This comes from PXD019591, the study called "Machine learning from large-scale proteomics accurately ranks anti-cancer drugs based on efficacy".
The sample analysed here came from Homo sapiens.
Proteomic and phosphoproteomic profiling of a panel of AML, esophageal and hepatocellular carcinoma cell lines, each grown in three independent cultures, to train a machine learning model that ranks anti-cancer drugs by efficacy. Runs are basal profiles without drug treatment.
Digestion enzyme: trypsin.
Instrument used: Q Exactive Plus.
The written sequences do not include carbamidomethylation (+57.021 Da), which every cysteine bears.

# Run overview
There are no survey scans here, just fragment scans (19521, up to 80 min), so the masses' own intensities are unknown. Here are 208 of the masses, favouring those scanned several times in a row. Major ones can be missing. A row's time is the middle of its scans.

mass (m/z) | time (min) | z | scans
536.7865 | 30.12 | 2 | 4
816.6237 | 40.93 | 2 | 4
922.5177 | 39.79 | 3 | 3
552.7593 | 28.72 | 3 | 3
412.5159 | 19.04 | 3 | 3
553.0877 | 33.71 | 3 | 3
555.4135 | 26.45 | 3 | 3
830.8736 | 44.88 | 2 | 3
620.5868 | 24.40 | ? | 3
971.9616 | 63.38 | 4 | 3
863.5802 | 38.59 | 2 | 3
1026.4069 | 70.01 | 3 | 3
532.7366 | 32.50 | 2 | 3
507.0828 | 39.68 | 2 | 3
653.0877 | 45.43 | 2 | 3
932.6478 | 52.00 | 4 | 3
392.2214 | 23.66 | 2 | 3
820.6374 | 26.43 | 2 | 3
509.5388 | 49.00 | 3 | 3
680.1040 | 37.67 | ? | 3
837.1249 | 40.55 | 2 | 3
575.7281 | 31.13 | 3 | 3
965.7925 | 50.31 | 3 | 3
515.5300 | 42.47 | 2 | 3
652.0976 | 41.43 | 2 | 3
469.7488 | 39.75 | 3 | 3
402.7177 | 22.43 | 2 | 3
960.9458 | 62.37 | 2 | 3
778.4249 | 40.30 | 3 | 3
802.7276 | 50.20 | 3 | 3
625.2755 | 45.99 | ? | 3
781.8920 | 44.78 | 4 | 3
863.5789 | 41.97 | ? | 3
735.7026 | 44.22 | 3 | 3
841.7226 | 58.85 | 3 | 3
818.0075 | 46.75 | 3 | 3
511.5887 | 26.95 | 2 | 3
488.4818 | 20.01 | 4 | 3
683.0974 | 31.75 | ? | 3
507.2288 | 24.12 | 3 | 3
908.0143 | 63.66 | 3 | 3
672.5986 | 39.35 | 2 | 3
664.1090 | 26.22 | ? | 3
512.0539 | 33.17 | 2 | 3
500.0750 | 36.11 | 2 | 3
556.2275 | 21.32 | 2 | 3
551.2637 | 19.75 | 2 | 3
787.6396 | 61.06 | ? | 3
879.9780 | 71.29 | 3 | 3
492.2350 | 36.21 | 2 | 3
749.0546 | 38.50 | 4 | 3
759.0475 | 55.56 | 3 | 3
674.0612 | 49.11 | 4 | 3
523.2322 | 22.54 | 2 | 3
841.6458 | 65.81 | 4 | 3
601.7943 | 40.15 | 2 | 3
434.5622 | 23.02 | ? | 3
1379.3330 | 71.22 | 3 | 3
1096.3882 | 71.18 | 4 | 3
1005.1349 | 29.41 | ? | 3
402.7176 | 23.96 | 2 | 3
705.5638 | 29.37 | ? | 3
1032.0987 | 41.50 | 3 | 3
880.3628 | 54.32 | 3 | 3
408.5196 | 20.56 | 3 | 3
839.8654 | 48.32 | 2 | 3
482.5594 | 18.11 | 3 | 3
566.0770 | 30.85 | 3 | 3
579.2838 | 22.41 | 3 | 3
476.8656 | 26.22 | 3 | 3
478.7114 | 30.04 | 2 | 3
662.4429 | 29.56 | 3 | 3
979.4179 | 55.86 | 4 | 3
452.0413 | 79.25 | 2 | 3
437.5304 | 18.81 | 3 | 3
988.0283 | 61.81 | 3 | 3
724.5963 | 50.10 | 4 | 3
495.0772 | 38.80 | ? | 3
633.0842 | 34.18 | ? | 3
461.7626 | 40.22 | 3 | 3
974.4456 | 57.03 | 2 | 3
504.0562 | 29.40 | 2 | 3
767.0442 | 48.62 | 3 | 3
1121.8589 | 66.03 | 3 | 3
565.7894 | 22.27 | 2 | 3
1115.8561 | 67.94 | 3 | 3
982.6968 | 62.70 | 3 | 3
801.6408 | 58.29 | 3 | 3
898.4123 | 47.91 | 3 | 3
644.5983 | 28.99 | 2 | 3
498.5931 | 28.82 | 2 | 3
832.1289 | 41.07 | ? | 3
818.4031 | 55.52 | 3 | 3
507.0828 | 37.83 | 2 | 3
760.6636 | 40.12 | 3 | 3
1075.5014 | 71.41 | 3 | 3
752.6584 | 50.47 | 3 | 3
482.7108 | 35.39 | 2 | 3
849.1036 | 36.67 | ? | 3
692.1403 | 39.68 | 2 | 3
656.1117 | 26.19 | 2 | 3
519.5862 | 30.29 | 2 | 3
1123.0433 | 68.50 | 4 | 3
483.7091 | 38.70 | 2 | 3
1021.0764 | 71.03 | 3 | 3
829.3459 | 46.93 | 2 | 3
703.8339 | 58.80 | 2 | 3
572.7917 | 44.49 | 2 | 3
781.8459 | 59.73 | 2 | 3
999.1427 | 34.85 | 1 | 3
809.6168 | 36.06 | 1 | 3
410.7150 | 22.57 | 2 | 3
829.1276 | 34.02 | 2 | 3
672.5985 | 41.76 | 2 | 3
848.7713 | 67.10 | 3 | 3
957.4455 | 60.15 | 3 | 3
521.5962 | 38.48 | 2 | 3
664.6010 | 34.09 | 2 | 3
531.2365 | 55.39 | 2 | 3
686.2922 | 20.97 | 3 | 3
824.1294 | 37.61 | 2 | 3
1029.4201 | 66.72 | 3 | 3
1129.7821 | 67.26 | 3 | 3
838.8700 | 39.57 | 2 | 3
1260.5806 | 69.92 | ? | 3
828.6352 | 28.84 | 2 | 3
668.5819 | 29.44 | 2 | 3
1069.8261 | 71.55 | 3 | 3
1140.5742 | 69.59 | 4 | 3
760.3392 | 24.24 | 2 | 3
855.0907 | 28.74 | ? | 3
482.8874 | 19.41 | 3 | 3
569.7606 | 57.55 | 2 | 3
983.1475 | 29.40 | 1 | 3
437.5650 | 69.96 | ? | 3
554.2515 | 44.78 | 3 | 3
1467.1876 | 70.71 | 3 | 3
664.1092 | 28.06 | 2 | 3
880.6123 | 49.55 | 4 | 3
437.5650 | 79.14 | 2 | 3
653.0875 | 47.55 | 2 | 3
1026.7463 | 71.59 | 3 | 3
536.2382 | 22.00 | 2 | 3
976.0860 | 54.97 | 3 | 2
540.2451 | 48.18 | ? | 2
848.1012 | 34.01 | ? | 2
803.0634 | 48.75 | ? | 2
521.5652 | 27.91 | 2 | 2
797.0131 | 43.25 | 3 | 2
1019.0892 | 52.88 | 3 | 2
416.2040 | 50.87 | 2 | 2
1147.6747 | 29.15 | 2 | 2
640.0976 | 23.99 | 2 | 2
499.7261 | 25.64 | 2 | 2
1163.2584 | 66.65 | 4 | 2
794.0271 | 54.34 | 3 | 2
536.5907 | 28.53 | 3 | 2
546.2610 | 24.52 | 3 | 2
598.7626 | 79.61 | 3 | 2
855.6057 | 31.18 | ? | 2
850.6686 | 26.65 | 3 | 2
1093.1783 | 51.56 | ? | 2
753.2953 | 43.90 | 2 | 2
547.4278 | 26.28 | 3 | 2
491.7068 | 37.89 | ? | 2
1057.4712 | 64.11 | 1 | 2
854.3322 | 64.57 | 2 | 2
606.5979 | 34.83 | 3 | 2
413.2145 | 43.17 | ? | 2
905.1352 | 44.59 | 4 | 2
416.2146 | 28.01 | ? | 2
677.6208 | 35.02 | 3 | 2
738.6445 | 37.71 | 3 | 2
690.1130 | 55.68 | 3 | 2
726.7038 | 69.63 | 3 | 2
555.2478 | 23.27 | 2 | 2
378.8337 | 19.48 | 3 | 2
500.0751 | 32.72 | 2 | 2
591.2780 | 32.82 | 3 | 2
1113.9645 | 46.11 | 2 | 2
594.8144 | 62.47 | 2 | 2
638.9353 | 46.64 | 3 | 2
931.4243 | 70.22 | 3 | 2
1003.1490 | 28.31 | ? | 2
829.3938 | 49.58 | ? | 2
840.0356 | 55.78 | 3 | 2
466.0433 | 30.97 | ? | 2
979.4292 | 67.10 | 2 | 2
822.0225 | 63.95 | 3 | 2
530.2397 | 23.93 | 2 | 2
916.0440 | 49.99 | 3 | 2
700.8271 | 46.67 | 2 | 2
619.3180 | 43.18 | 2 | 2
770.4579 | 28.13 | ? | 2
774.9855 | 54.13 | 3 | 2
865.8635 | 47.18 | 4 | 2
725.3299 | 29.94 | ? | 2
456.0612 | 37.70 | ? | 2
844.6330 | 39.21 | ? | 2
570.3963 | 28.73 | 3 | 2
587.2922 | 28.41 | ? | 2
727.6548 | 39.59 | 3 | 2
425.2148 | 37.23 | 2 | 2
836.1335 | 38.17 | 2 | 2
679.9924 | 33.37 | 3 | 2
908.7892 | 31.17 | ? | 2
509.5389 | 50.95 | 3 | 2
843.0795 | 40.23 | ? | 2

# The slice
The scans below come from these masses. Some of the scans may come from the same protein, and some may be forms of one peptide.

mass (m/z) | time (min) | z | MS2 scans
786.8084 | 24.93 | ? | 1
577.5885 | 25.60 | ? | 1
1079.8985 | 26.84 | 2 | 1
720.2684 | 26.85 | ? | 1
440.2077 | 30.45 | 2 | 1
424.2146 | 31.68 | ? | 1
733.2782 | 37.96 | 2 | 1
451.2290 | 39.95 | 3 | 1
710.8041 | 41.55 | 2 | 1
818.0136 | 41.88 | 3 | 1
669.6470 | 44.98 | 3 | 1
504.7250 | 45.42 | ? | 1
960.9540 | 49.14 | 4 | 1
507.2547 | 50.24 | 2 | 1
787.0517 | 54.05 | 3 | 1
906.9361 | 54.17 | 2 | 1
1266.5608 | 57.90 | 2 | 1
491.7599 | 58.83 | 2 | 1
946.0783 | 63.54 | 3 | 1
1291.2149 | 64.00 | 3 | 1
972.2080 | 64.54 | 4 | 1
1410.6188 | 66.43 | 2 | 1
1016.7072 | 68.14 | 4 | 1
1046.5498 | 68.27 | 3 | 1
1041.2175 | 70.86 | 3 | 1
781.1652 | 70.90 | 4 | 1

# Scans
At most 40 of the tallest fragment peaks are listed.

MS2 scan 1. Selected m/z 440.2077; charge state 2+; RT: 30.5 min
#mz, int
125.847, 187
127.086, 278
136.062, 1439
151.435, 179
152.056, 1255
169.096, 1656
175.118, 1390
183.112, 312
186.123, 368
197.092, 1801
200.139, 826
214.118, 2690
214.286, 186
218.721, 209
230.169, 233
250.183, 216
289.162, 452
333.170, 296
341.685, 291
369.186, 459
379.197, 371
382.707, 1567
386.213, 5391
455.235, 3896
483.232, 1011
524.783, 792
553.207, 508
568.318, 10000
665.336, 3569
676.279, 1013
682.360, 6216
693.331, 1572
Likeliest peptide: VNLS(ph)PNR, probability 0.99
Annotated peaks: 175.118 is y1, 186.123 is a2, 197.092 is b2-NH3, 214.118 is b2, 289.162 is y2, 341.685 is y6-H3PO4++, 369.186 is y3-NH3, 386.213 is y3, 455.235 is y4-H3PO4, 553.207 is y4, 568.318 is y5-H3PO4, 682.360 is y6-H3PO4

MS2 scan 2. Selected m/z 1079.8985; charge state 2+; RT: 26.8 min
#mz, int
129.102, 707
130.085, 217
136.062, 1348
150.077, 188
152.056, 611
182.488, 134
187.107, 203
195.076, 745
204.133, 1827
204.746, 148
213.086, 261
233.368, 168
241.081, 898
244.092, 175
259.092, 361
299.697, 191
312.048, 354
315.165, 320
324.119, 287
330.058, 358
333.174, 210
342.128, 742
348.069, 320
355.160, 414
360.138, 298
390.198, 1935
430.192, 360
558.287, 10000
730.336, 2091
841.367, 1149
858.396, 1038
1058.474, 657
Likeliest peptide: ETEEQDS(ph)DSAEQGDPAGEGK, probability 0.50; ETEEQDSDS(ph)AEQGDPAGEGK, probability 0.40
Annotated peaks (top candidate): 129.102 is y1-H2O, 130.085 is y1-NH3, 187.107 is y2-NH3, 204.133 is y2, 213.086 is b2-H2O, 241.081 is EE-H2O internal, 244.092 is QD internal, 259.092 is EE internal, 315.165 is y3-H2O, 333.174 is y3, 342.128 is b3-H2O, 355.160 is PAGE internal, 360.138 is b3, 390.198 is y4, 558.287 is y6, 730.336 is y8, 841.367 is y9-NH3, 858.396 is y9, 1058.474 is y11

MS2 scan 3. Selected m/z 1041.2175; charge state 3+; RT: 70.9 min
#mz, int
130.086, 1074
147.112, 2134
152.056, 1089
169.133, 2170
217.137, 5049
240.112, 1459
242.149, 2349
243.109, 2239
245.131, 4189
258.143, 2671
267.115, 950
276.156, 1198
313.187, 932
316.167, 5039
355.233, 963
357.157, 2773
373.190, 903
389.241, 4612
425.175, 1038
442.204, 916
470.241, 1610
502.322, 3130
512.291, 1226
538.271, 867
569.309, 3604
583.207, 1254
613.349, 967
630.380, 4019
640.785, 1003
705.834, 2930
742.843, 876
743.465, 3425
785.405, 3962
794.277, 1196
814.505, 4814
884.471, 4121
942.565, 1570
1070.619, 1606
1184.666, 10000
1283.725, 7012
Likeliest peptide: MLAPVCLVENNNEQLLVNQQAIQILEK, probability 0.99
Annotated peaks: 130.086 is y1-NH3, 147.112 is y1, 217.137 is a2, 242.149 is QL internal, 243.109 is NQ internal, 245.131 is b2, 258.143 is y2-H2O, 276.156 is y2, 313.187 is QAI internal, 316.167 is b3, 355.233 is QLL internal, 357.157 is PVC internal, 373.190 is VCL internal, 389.241 is y3, 442.204 is NQQA internal, 470.241 is PVCL internal, 502.322 is y4, 512.291 is b5, 569.309 is PVCLV internal, 613.349 is y5-NH3, 630.380 is y5, 743.465 is y6, 785.405 is b7, 814.505 is y7, 884.471 is b8, 942.565 is y8, 1070.619 is y9, 1184.666 is y10, 1283.725 is y11

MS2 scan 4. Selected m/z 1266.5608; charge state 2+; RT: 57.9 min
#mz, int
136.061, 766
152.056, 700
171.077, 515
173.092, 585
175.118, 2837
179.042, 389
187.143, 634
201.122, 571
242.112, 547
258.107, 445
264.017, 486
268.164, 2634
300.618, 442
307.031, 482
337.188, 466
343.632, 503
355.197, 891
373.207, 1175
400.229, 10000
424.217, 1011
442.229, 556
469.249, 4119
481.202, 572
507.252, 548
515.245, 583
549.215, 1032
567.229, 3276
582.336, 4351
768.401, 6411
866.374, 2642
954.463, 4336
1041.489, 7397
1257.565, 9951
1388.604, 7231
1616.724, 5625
Likeliest peptide: ATLSSTSGLDLMSESGEGEIS(ph)PQR, probability 0.90
Annotated peaks: 173.092 is b2, 175.118 is y1, 201.122 is LS internal, 268.164 is b3-H2O, 355.197 is b4-H2O, 373.207 is b4, 400.229 is y3, 442.229 is b5-H2O, 469.249 is y4-H3PO4, 549.215 is y4-H2O, 567.229 is y4, 582.336 is y5-H3PO4, 768.401 is y7-H3PO4, 866.374 is y7, 954.463 is y9-H3PO4, 1041.489 is y10-H3PO4, 1388.604 is y13-H3PO4, 1616.724 is y15-H3PO4

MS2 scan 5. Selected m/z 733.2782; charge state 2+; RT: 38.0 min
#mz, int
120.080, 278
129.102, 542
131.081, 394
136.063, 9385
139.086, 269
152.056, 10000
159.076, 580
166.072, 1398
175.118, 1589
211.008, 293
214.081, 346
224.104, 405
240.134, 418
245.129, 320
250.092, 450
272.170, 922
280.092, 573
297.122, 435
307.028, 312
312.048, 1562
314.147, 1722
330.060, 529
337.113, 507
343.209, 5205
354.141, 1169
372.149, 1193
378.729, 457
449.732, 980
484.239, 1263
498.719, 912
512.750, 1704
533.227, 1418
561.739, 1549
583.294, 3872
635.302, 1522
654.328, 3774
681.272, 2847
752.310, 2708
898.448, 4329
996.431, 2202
Likeliest peptide: TGSGS(ph)PFAGNS(ph)PAR, probability 0.98
Annotated peaks: 120.080 is immonium F, 131.081 is a2, 159.076 is b2, 175.118 is y1, 245.129 is PF internal, 343.209 is y3, 372.149 is b5-H3PO4, 449.732 is y9-H3PO4++, 498.719 is y9++, 533.227 is y10-H3PO4++, 561.739 is y11-H3PO4++, 583.294 is y6-H3PO4, 654.328 is y7-H3PO4, 681.272 is y6, 752.310 is y7, 898.448 is y9-H3PO4, 996.431 is y9

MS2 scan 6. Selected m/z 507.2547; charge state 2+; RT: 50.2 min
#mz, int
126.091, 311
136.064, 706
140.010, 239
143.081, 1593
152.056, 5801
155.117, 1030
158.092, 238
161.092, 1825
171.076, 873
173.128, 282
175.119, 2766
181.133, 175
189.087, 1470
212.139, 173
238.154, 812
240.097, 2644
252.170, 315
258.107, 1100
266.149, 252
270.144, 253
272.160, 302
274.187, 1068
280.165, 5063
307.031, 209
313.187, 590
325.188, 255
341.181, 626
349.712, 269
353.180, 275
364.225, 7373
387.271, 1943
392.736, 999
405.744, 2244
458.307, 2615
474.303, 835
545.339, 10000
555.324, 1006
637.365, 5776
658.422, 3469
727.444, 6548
Likeliest peptide: STS(ph)LSALVR, probability 0.99
Annotated peaks: 158.092 is y1-NH3, 161.092 is a2, 171.076 is b2-H2O, 175.119 is y1, 189.087 is b2, 258.107 is b3-H3PO4, 272.160 is LSA internal, 274.187 is y2, 364.225 is y7-H3PO4++, 387.271 is y3, 458.307 is y4, 545.339 is y5, 658.422 is y6, 727.444 is y7-H3PO4

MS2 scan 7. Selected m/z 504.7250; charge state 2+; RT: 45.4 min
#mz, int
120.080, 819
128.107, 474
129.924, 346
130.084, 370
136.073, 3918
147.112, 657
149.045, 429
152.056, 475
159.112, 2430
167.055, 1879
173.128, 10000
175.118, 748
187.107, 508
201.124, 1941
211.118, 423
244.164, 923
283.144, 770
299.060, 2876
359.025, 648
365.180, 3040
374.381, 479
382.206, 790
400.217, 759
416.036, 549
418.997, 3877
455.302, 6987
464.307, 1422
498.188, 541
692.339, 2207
Likeliest peptide: SIYFSS(ph)PK, probability 0.55; SIYFS(ph)SPK, probability 0.35
Annotated peaks (top candidate): 120.080 is immonium F, 130.084 is y1-NH3, 136.073 is immonium Y, 147.112 is y1, 173.128 is a2, 201.124 is b2, 244.164 is y2, 400.217 is y4-H3PO4, 498.188 is y4

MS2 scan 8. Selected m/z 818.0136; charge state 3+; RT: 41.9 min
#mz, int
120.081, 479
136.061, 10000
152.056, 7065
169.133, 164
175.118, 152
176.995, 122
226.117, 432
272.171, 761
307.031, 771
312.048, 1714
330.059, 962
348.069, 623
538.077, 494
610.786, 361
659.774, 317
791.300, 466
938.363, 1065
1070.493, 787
Likeliest peptide: RM(ox)EDEGGFPVPQENGQPES(ph)PR, probability 0.90
Annotated peaks: 120.081 is immonium F, 175.118 is y1, 272.171 is y2, 610.786 is y11-H3PO4++, 659.774 is y11++, 791.300 is b7, 938.363 is b8, 1070.493 is b10-CH4SO

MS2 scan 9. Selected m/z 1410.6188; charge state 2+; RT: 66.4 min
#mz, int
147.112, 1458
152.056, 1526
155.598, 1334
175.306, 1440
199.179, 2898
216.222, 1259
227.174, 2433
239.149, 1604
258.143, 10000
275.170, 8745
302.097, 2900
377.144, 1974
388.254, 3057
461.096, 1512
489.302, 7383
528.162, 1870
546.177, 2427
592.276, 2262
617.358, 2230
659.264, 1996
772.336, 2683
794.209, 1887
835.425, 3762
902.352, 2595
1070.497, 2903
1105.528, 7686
Likeliest peptide: LLEDGEDFNLGDALDSS(ph)NSMQTIQK, probability 0.40; LLEDGEDFNLGDALDS(ph)SNSMQTIQK, probability 0.40; LLEDGEDFNLGDALDSSNS(ph)MQTIQK, probability 0.10
Annotated peaks (top candidate): 147.112 is y1, 199.179 is a2, 227.174 is b2, 258.143 is y2-NH3, 275.170 is y2, 302.097 is EDG internal, 377.144 is DFN internal, 388.254 is y3, 489.302 is y4, 617.358 is y5, 772.336 is b7, 835.425 is y7, 1105.528 is y10-H3PO4

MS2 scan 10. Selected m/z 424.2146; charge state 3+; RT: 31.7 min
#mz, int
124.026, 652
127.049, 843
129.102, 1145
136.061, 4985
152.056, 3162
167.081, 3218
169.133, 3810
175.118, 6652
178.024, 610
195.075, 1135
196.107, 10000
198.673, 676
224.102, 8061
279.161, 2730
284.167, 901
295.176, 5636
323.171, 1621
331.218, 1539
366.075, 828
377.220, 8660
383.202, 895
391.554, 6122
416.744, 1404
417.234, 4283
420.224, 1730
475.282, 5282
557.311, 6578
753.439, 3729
Likeliest peptide: GS(ph)PVPPVPERR, probability 0.99
Annotated peaks: 127.049 is b2-H3PO4, 175.118 is y1, 224.102 is b3-H3PO4, 279.161 is y4++, 323.171 is b4-H3PO4, 331.218 is y2, 377.220 is y6++, 383.202 is PER internal, 391.554 is p-H3PO4+++, 416.744 is y7-H2O++, 417.234 is y7-NH3++, 420.224 is b5-H3PO4, 475.282 is y8++, 557.311 is y4, 753.439 is y6

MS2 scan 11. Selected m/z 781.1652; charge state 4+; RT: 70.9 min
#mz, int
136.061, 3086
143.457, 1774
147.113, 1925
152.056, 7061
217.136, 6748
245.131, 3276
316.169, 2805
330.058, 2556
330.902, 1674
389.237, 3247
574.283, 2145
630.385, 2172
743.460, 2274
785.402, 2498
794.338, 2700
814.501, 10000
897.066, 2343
The same neutral mass as scan 3, in a different charge state and at about the same time. The peaks in common include that scan's b2, b3, b7, y1, y3, y5, y6 and y7.
Likeliest peptide: MLAPVCLVENNNEQLLVNQQAIQILEK, probability 0.90
Annotated peaks: 147.113 is y1, 217.136 is a2, 245.131 is b2, 316.169 is b3, 389.237 is y3, 630.385 is y5, 743.460 is y6, 785.402 is b7, 814.501 is y7

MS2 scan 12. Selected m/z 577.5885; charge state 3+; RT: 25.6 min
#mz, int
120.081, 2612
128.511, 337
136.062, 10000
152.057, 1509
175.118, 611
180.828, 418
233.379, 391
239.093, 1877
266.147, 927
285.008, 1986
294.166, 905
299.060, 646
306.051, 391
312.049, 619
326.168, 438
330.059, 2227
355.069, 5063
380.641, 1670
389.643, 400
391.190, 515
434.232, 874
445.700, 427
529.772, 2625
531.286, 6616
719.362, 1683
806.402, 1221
Likeliest peptide: RHS(ph)SETFSSTPSATR, probability 0.45; RHSS(ph)ETFSSTPSATR, probability 0.35; RHSSET(ph)FSSTPSATR, probability 0.15
Annotated peaks (top candidate): 120.081 is immonium F, 175.118 is y1, 266.147 is y5++, 294.166 is b2, 380.641 is b6-H2O++, 389.643 is b6++, 434.232 is y4, 531.286 is y5, 719.362 is y7, 806.402 is y8

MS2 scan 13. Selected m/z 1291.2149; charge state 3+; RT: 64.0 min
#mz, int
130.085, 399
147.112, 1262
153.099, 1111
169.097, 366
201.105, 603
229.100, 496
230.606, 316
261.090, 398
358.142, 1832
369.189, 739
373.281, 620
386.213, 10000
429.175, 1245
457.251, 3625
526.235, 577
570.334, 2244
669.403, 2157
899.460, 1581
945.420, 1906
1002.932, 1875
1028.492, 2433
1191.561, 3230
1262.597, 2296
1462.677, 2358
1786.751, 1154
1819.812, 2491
Likeliest peptide: LASYLS(ph)GCHGEDGGDDGLPAPMEAEAYEDDVLAPGGR, probability 0.45; LAS(ph)YLSGCHGEDGGDDGLPAPMEAEAYEDDVLAPGGR, probability 0.40
Annotated peaks (top candidate): 169.097 is PA internal, 201.105 is PM-CO internal, 229.100 is PM internal, 261.090 is ME internal, 358.142 is PME internal, 369.189 is y4-NH3, 386.213 is y4, 457.251 is y5, 526.235 is PAPME internal, 570.334 is y6, 669.403 is y7, 899.460 is y9, 1028.492 is y10, 1191.561 is y11, 1262.597 is y12, 1462.677 is y14, 1819.812 is y17

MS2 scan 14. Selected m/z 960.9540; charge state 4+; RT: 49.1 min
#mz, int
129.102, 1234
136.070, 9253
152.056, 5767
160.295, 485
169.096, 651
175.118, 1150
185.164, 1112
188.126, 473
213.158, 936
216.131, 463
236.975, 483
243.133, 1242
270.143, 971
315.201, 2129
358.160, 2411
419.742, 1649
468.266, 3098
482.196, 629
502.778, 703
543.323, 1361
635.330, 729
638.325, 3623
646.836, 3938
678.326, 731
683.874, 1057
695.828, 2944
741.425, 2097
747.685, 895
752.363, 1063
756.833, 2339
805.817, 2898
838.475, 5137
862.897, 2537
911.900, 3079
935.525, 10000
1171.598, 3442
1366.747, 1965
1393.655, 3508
Likeliest peptide: LEDVSKPPAYAYPATPSSHPTS(ph)PPPAS(ph)PPPTPGITR, probability 0.30; LEDVSKPPAYAYPAT(ph)PSSHPTSPPPAS(ph)PPPTPGITR, probability 0.30; LEDVSKPPAYAYPATPS(ph)SHPTSPPPAS(ph)PPPTPGITR, probability 0.10; LEDVSKPPAYAYPATPSS(ph)HPTSPPPAS(ph)PPPTPGITR, probability 0.10
Annotated peaks (top candidate): 169.096 is PA internal, 175.118 is y1, 243.133 is b2, 270.143 is PAT internal, 315.201 is VSK internal, 358.160 is b3, 419.742 is y8++, 468.266 is y9++, 502.778 is y10-H3PO4++, 543.323 is y5, 683.874 is y14-H3PO4++, 741.425 is y7, 838.475 is y8, 935.525 is y9, 1171.598 is b11, 1366.747 is y14-H3PO4

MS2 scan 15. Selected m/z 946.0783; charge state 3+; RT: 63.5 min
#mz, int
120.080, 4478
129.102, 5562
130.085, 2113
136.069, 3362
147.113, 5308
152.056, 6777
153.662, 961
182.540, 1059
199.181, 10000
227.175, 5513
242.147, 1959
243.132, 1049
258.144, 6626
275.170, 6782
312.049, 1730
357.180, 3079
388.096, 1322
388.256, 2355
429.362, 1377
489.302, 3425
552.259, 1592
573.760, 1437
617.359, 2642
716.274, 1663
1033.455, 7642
Likeliest peptide: LLEDGEDFNLGDALDS(ph)SNSM(ox)QTIQK, probability 0.35; LLEDGEDFNLGDALDSSNS(ph)M(ox)QTIQK, probability 0.25; LLEDGEDFNLGDALDSS(ph)NSM(ox)QTIQK, probability 0.25
Annotated peaks (top candidate): 120.080 is immonium F, 129.102 is y1-H2O, 130.085 is y1-NH3, 147.113 is y1, 199.181 is a2, 227.175 is b2, 242.147 is IQ internal, 243.132 is LE internal, 258.144 is y2-NH3, 275.170 is y2, 388.256 is y3, 489.302 is y4, 617.359 is y5, 1033.455 is b9

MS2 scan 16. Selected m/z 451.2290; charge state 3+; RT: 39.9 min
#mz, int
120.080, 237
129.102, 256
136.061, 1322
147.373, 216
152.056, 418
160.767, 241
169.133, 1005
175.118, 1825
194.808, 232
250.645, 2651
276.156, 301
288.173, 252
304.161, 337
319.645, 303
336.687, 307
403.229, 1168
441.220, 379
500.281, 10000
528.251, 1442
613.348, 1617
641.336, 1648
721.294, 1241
Likeliest peptide: NRTS(ph)SIIPVER, probability 0.45; NRTSS(ph)IIPVER, probability 0.35; NRT(ph)SSIIPVER, probability 0.20
Annotated peaks (top candidate): 175.118 is y1, 250.645 is y4++, 304.161 is y2, 403.229 is y3, 441.220 is b4-H3PO4, 500.281 is y4, 528.251 is b5-H3PO4, 641.336 is b6-H3PO4, 721.294 is b6-H2O

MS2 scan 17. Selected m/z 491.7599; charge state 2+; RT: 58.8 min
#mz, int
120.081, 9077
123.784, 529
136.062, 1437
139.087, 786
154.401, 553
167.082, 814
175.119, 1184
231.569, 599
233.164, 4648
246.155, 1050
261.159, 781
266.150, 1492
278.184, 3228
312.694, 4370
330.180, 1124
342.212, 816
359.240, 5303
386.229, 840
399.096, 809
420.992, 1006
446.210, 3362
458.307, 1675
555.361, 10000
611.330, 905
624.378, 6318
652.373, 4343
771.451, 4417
Likeliest peptide: LFS(ph)PVIAR, probability 0.99
Annotated peaks: 120.081 is immonium F, 175.119 is y1, 233.164 is a2, 246.155 is y2, 261.159 is b2, 278.184 is y5++, 312.694 is y6-H3PO4++, 330.180 is b3-H3PO4, 342.212 is y3-NH3, 359.240 is y3, 386.229 is y7-H3PO4++, 458.307 is y4, 555.361 is y5, 624.378 is y6-H3PO4, 771.451 is y7-H3PO4

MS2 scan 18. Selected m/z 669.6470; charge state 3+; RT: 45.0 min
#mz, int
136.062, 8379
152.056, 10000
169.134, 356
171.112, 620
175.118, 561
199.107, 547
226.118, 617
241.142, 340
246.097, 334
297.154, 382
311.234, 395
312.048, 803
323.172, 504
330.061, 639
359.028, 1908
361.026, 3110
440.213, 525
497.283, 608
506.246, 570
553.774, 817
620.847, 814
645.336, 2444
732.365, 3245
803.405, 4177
Likeliest peptide: TPASTPVSGT(ph)PQASPMIER, probability 0.45; TPAST(ph)PVSGTPQASPMIER, probability 0.20; TPAS(ph)TPVSGTPQASPMIER, probability 0.10; TPASTPVS(ph)GTPQASPMIER, probability 0.05
Annotated peaks (top candidate): 171.112 is a2, 175.118 is y1, 199.107 is b2, 297.154 is PQA internal, 323.172 is y5++, 440.213 is b5-H2O, 506.246 is y9-NH3++, 645.336 is y5, 732.365 is y6, 803.405 is y7

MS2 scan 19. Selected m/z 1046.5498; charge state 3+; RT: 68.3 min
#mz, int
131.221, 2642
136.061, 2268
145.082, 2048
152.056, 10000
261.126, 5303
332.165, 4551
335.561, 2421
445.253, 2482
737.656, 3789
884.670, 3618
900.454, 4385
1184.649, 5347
Relative to scan 3, the neutral mass is about 16.00 Da heavier. Recurring here: that scan's y10. Moved by the same mass: scan 3's b2 to 261.126, b3 to 332.165, b8 to 900.454.
Likeliest peptide: M(ox)LAPVCLVENNNEQLLVNQQAIQILEK, probability 0.60
Annotated peaks: 261.126 is b2, 332.165 is b3, 900.454 is b8, 1184.649 is y10

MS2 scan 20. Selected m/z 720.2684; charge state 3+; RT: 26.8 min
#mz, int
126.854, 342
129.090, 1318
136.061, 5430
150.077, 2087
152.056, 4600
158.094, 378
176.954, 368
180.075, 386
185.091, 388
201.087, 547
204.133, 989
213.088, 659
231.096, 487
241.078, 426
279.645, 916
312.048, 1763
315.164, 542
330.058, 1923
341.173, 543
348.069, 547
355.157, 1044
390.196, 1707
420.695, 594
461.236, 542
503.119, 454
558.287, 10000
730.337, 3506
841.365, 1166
Likeliest peptide: ETEEQDSDS(ph)AEQGDPAGEGK, probability 0.45; ETEEQDS(ph)DSAEQGDPAGEGK, probability 0.40; ET(ph)EEQDSDSAEQGDPAGEGK, probability 0.05
Annotated peaks (top candidate): 201.087 is AE internal, 204.133 is y2, 213.088 is b2-H2O, 231.096 is b2, 279.645 is y6++, 315.164 is y3-H2O, 355.157 is PAGE internal, 390.196 is y4, 420.695 is y9-H2O++, 461.236 is y5, 558.287 is y6, 730.337 is y8, 841.365 is y9-NH3

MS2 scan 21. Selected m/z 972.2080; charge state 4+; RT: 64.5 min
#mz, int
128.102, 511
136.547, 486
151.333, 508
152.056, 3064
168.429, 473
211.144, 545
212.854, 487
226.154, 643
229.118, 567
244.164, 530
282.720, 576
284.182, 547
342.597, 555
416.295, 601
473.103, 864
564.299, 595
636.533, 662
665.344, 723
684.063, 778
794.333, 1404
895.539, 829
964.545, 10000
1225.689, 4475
Likeliest peptide: not identified

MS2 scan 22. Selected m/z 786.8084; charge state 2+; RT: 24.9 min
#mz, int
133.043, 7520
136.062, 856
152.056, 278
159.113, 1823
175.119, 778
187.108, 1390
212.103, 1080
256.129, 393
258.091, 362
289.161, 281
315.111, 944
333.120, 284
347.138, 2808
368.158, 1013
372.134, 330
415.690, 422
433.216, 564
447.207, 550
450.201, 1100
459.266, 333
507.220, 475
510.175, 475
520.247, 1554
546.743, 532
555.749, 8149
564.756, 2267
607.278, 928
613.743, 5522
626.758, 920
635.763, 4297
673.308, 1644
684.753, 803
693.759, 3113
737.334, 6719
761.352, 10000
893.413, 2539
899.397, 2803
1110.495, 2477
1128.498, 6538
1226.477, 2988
Likeliest peptide: SVCPGGSS(ph)PGSSSGGGR, probability 0.95
Annotated peaks: 133.043 is immonium C(cam), 159.113 is a2, 175.119 is y1, 187.108 is b2, 212.103 is PGG internal, 258.091 is CP internal, 289.161 is y3, 315.111 is CPG internal, 347.138 is b3, 372.134 is CPGG internal, 415.690 is y10-H3PO4++, 433.216 is y5, 520.247 is y6, 564.756 is y14-H3PO4++, 607.278 is y7, 613.743 is y14++, 684.753 is y15-H2O++, 693.759 is y15++, 761.352 is y9, 1128.498 is y14-H3PO4, 1226.477 is y14

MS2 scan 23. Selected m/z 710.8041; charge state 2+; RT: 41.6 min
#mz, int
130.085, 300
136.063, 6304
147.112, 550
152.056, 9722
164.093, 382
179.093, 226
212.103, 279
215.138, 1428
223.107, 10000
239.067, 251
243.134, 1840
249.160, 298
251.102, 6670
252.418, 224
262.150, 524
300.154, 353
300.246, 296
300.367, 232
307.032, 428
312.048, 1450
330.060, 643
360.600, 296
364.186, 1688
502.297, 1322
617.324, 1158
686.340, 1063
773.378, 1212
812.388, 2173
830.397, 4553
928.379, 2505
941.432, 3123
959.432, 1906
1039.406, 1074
Likeliest peptide: SYLEGSS(ph)DNQLK, probability 0.75; SYLEGS(ph)SDNQLK, probability 0.25
Annotated peaks (top candidate): 130.085 is y1-NH3, 147.112 is y1, 215.138 is LE-CO internal, 223.107 is a2, 243.134 is LE internal, 251.102 is b2, 300.154 is LEG internal, 364.186 is b3, 502.297 is y4, 617.324 is y5, 686.340 is y6-H3PO4, 773.378 is y7-H3PO4, 830.397 is y8-H3PO4, 928.379 is y8, 959.432 is y9-H3PO4, 1039.406 is y9-H2O

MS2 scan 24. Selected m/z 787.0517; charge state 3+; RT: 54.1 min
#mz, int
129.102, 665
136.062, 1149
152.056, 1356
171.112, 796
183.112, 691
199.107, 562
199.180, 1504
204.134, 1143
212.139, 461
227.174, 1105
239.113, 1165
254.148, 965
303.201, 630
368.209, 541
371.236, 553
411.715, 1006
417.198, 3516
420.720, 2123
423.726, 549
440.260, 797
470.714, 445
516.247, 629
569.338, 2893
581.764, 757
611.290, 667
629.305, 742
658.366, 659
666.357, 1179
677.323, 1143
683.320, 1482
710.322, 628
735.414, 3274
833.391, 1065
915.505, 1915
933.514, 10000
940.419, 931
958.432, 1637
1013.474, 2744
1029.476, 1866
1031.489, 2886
Likeliest peptide: LLEENETEAVTVPTPS(ph)PTPVR, probability 0.90
Annotated peaks: 171.112 is AV internal, 199.107 is PT internal, 199.180 is a2, 227.174 is b2, 368.209 is y7-H3PO4++, 371.236 is y3, 417.198 is y7++, 516.247 is y9++, 569.338 is y5, 735.414 is y7-H3PO4, 833.391 is y7, 933.514 is y9-H3PO4, 940.419 is b8-H2O, 958.432 is b8, 1013.474 is y9-H2O, 1029.476 is b9, 1031.489 is y9

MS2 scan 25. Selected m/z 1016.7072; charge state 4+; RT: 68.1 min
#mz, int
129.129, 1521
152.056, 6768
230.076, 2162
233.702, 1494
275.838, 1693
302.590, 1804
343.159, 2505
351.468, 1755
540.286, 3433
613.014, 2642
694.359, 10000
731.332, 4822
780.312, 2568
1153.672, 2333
Likeliest peptide: NDINEAVALLTNERPGLDYGGYEPMDSGGGPS(ph)PGPGGGPR, probability 0.50; NDINEAVALLTNERPGLDYGGYEPMDS(ph)GGGPSPGPGGGPR, probability 0.10
Annotated peaks (top candidate): 230.076 is b2, 343.159 is b3, 540.286 is y6, 694.359 is y8, 731.332 is y17-H3PO4++, 780.312 is y17++

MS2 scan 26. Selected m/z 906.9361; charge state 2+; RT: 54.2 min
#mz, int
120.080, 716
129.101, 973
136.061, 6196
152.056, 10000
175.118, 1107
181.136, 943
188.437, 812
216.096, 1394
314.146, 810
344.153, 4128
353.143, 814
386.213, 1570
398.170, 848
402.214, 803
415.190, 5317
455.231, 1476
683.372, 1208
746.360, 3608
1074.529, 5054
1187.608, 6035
Likeliest peptide: TNQAILSQLYQS(ph)PNR, probability 0.99
Annotated peaks: 175.118 is y1, 216.096 is b2, 314.146 is NQA internal, 344.153 is b3, 386.213 is y3, 415.190 is b4, 455.231 is y4-H3PO4, 746.360 is y6-H3PO4, 1074.529 is y9-H3PO4, 1187.608 is y10-H3PO4

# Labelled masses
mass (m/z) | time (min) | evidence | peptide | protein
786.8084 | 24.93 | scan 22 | SVCPGGSS(ph)PGSSSGGGR | SOWAHC
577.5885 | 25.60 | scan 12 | RHS(ph)SETFSSTPSATR (site uncertain) | IRS1
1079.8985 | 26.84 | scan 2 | ETEEQDS(ph)DSAEQGDPAGEGK (site uncertain) | TRIM16
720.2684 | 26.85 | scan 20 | ETEEQDSDS(ph)AEQGDPAGEGK (site uncertain) | TRIM16
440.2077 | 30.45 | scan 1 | VNLS(ph)PNR | IRS1
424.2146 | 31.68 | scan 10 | GS(ph)PVPPVPERR | FAM83H
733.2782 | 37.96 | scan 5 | TGSGS(ph)PFAGNS(ph)PAR | ZC3H4
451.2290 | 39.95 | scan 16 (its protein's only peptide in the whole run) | NRTS(ph)SIIPVER (site uncertain) | PTPRZ1 (rests on one peptide)
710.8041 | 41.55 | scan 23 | SYLEGSS(ph)DNQLK (site uncertain) | DDX20
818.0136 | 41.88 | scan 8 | RM(ox)EDEGGFPVPQENGQPES(ph)PR | FAM83H
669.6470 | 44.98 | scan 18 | TPASTPVSGT(ph)PQASPMIER (site uncertain) | BAIAP2L1
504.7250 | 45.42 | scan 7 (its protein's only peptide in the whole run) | SIYFSS(ph)PK (site uncertain) | MPG (rests on one peptide)
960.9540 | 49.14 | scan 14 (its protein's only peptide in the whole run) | LEDVSKPPAYAYPATPSSHPTS(ph)PPPAS(ph)PPPTPGITR (only a guess) | TNRC18, if the peptide is right (rests on one peptide)
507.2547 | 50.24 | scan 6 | STS(ph)LSALVR | DENND4C
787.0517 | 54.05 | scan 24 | LLEENETEAVTVPTPS(ph)PTPVR | BAIAP2L1
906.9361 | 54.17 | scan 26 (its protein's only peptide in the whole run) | TNQAILSQLYQS(ph)PNR | ELAVL2 (rests on one peptide)
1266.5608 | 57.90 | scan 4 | ATLSSTSGLDLMSESGEGEIS(ph)PQR | LMO7
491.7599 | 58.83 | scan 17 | LFS(ph)PVIAR | DENND4C
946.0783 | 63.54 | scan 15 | LLEDGEDFNLGDALDS(ph)SNSM(ox)QTIQK (site uncertain) | KRT18 (or a close relative)
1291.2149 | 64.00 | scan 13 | LASYLS(ph)GCHGEDGGDDGLPAPMEAEAYEDDVLAPGGR (site uncertain) | FAM83H
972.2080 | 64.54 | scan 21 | not assigned | -
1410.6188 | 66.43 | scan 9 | LLEDGEDFNLGDALDSS(ph)NSMQTIQK (site uncertain) | KRT18 (or a close relative)
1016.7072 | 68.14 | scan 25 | NDINEAVALLTNERPGLDYGGYEPMDSGGGPS(ph)PGPGGGPR (only a guess) | USP24, if the peptide is right
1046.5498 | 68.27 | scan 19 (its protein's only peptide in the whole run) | M(ox)LAPVCLVENNNEQLLVNQQAIQILEK (uncertain) | GBP6, if the peptide is right (rests on one peptide)
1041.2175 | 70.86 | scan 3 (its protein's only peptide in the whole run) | MLAPVCLVENNNEQLLVNQQAIQILEK | GBP6 (rests on one peptide)
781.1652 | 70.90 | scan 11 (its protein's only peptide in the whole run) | MLAPVCLVENNNEQLLVNQQAIQILEK | GBP6 (rests on one peptide)

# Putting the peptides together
- Scans 1 and 12: 2 peptides of Insulin receptor substrate 1 (IRS1, P35568). These scans cover residues 1075-1081 and 1098-1112 of its 1242 residues.
- Scans 6 and 17: 2 peptides of DENN domain-containing protein 4C (DENND4C, Q5VZ89). These scans cover residues 1223-1230 and 1323-1331 of its 1909 residues.
- Scans 8, 10 and 13: 3 peptides of Protein FAM83H (FAM83H, Q6ZRV2). These scans cover residues 583-619, 913-923 and 980-1000 of its 1179 residues.
- Scans 18 and 24: 2 peptides of BAR/IMD domain-containing adapter protein 2-like 1 (BAIAP2L1, Q9UHR4). These scans cover residues 248-266 and 399-419 of its 511 residues.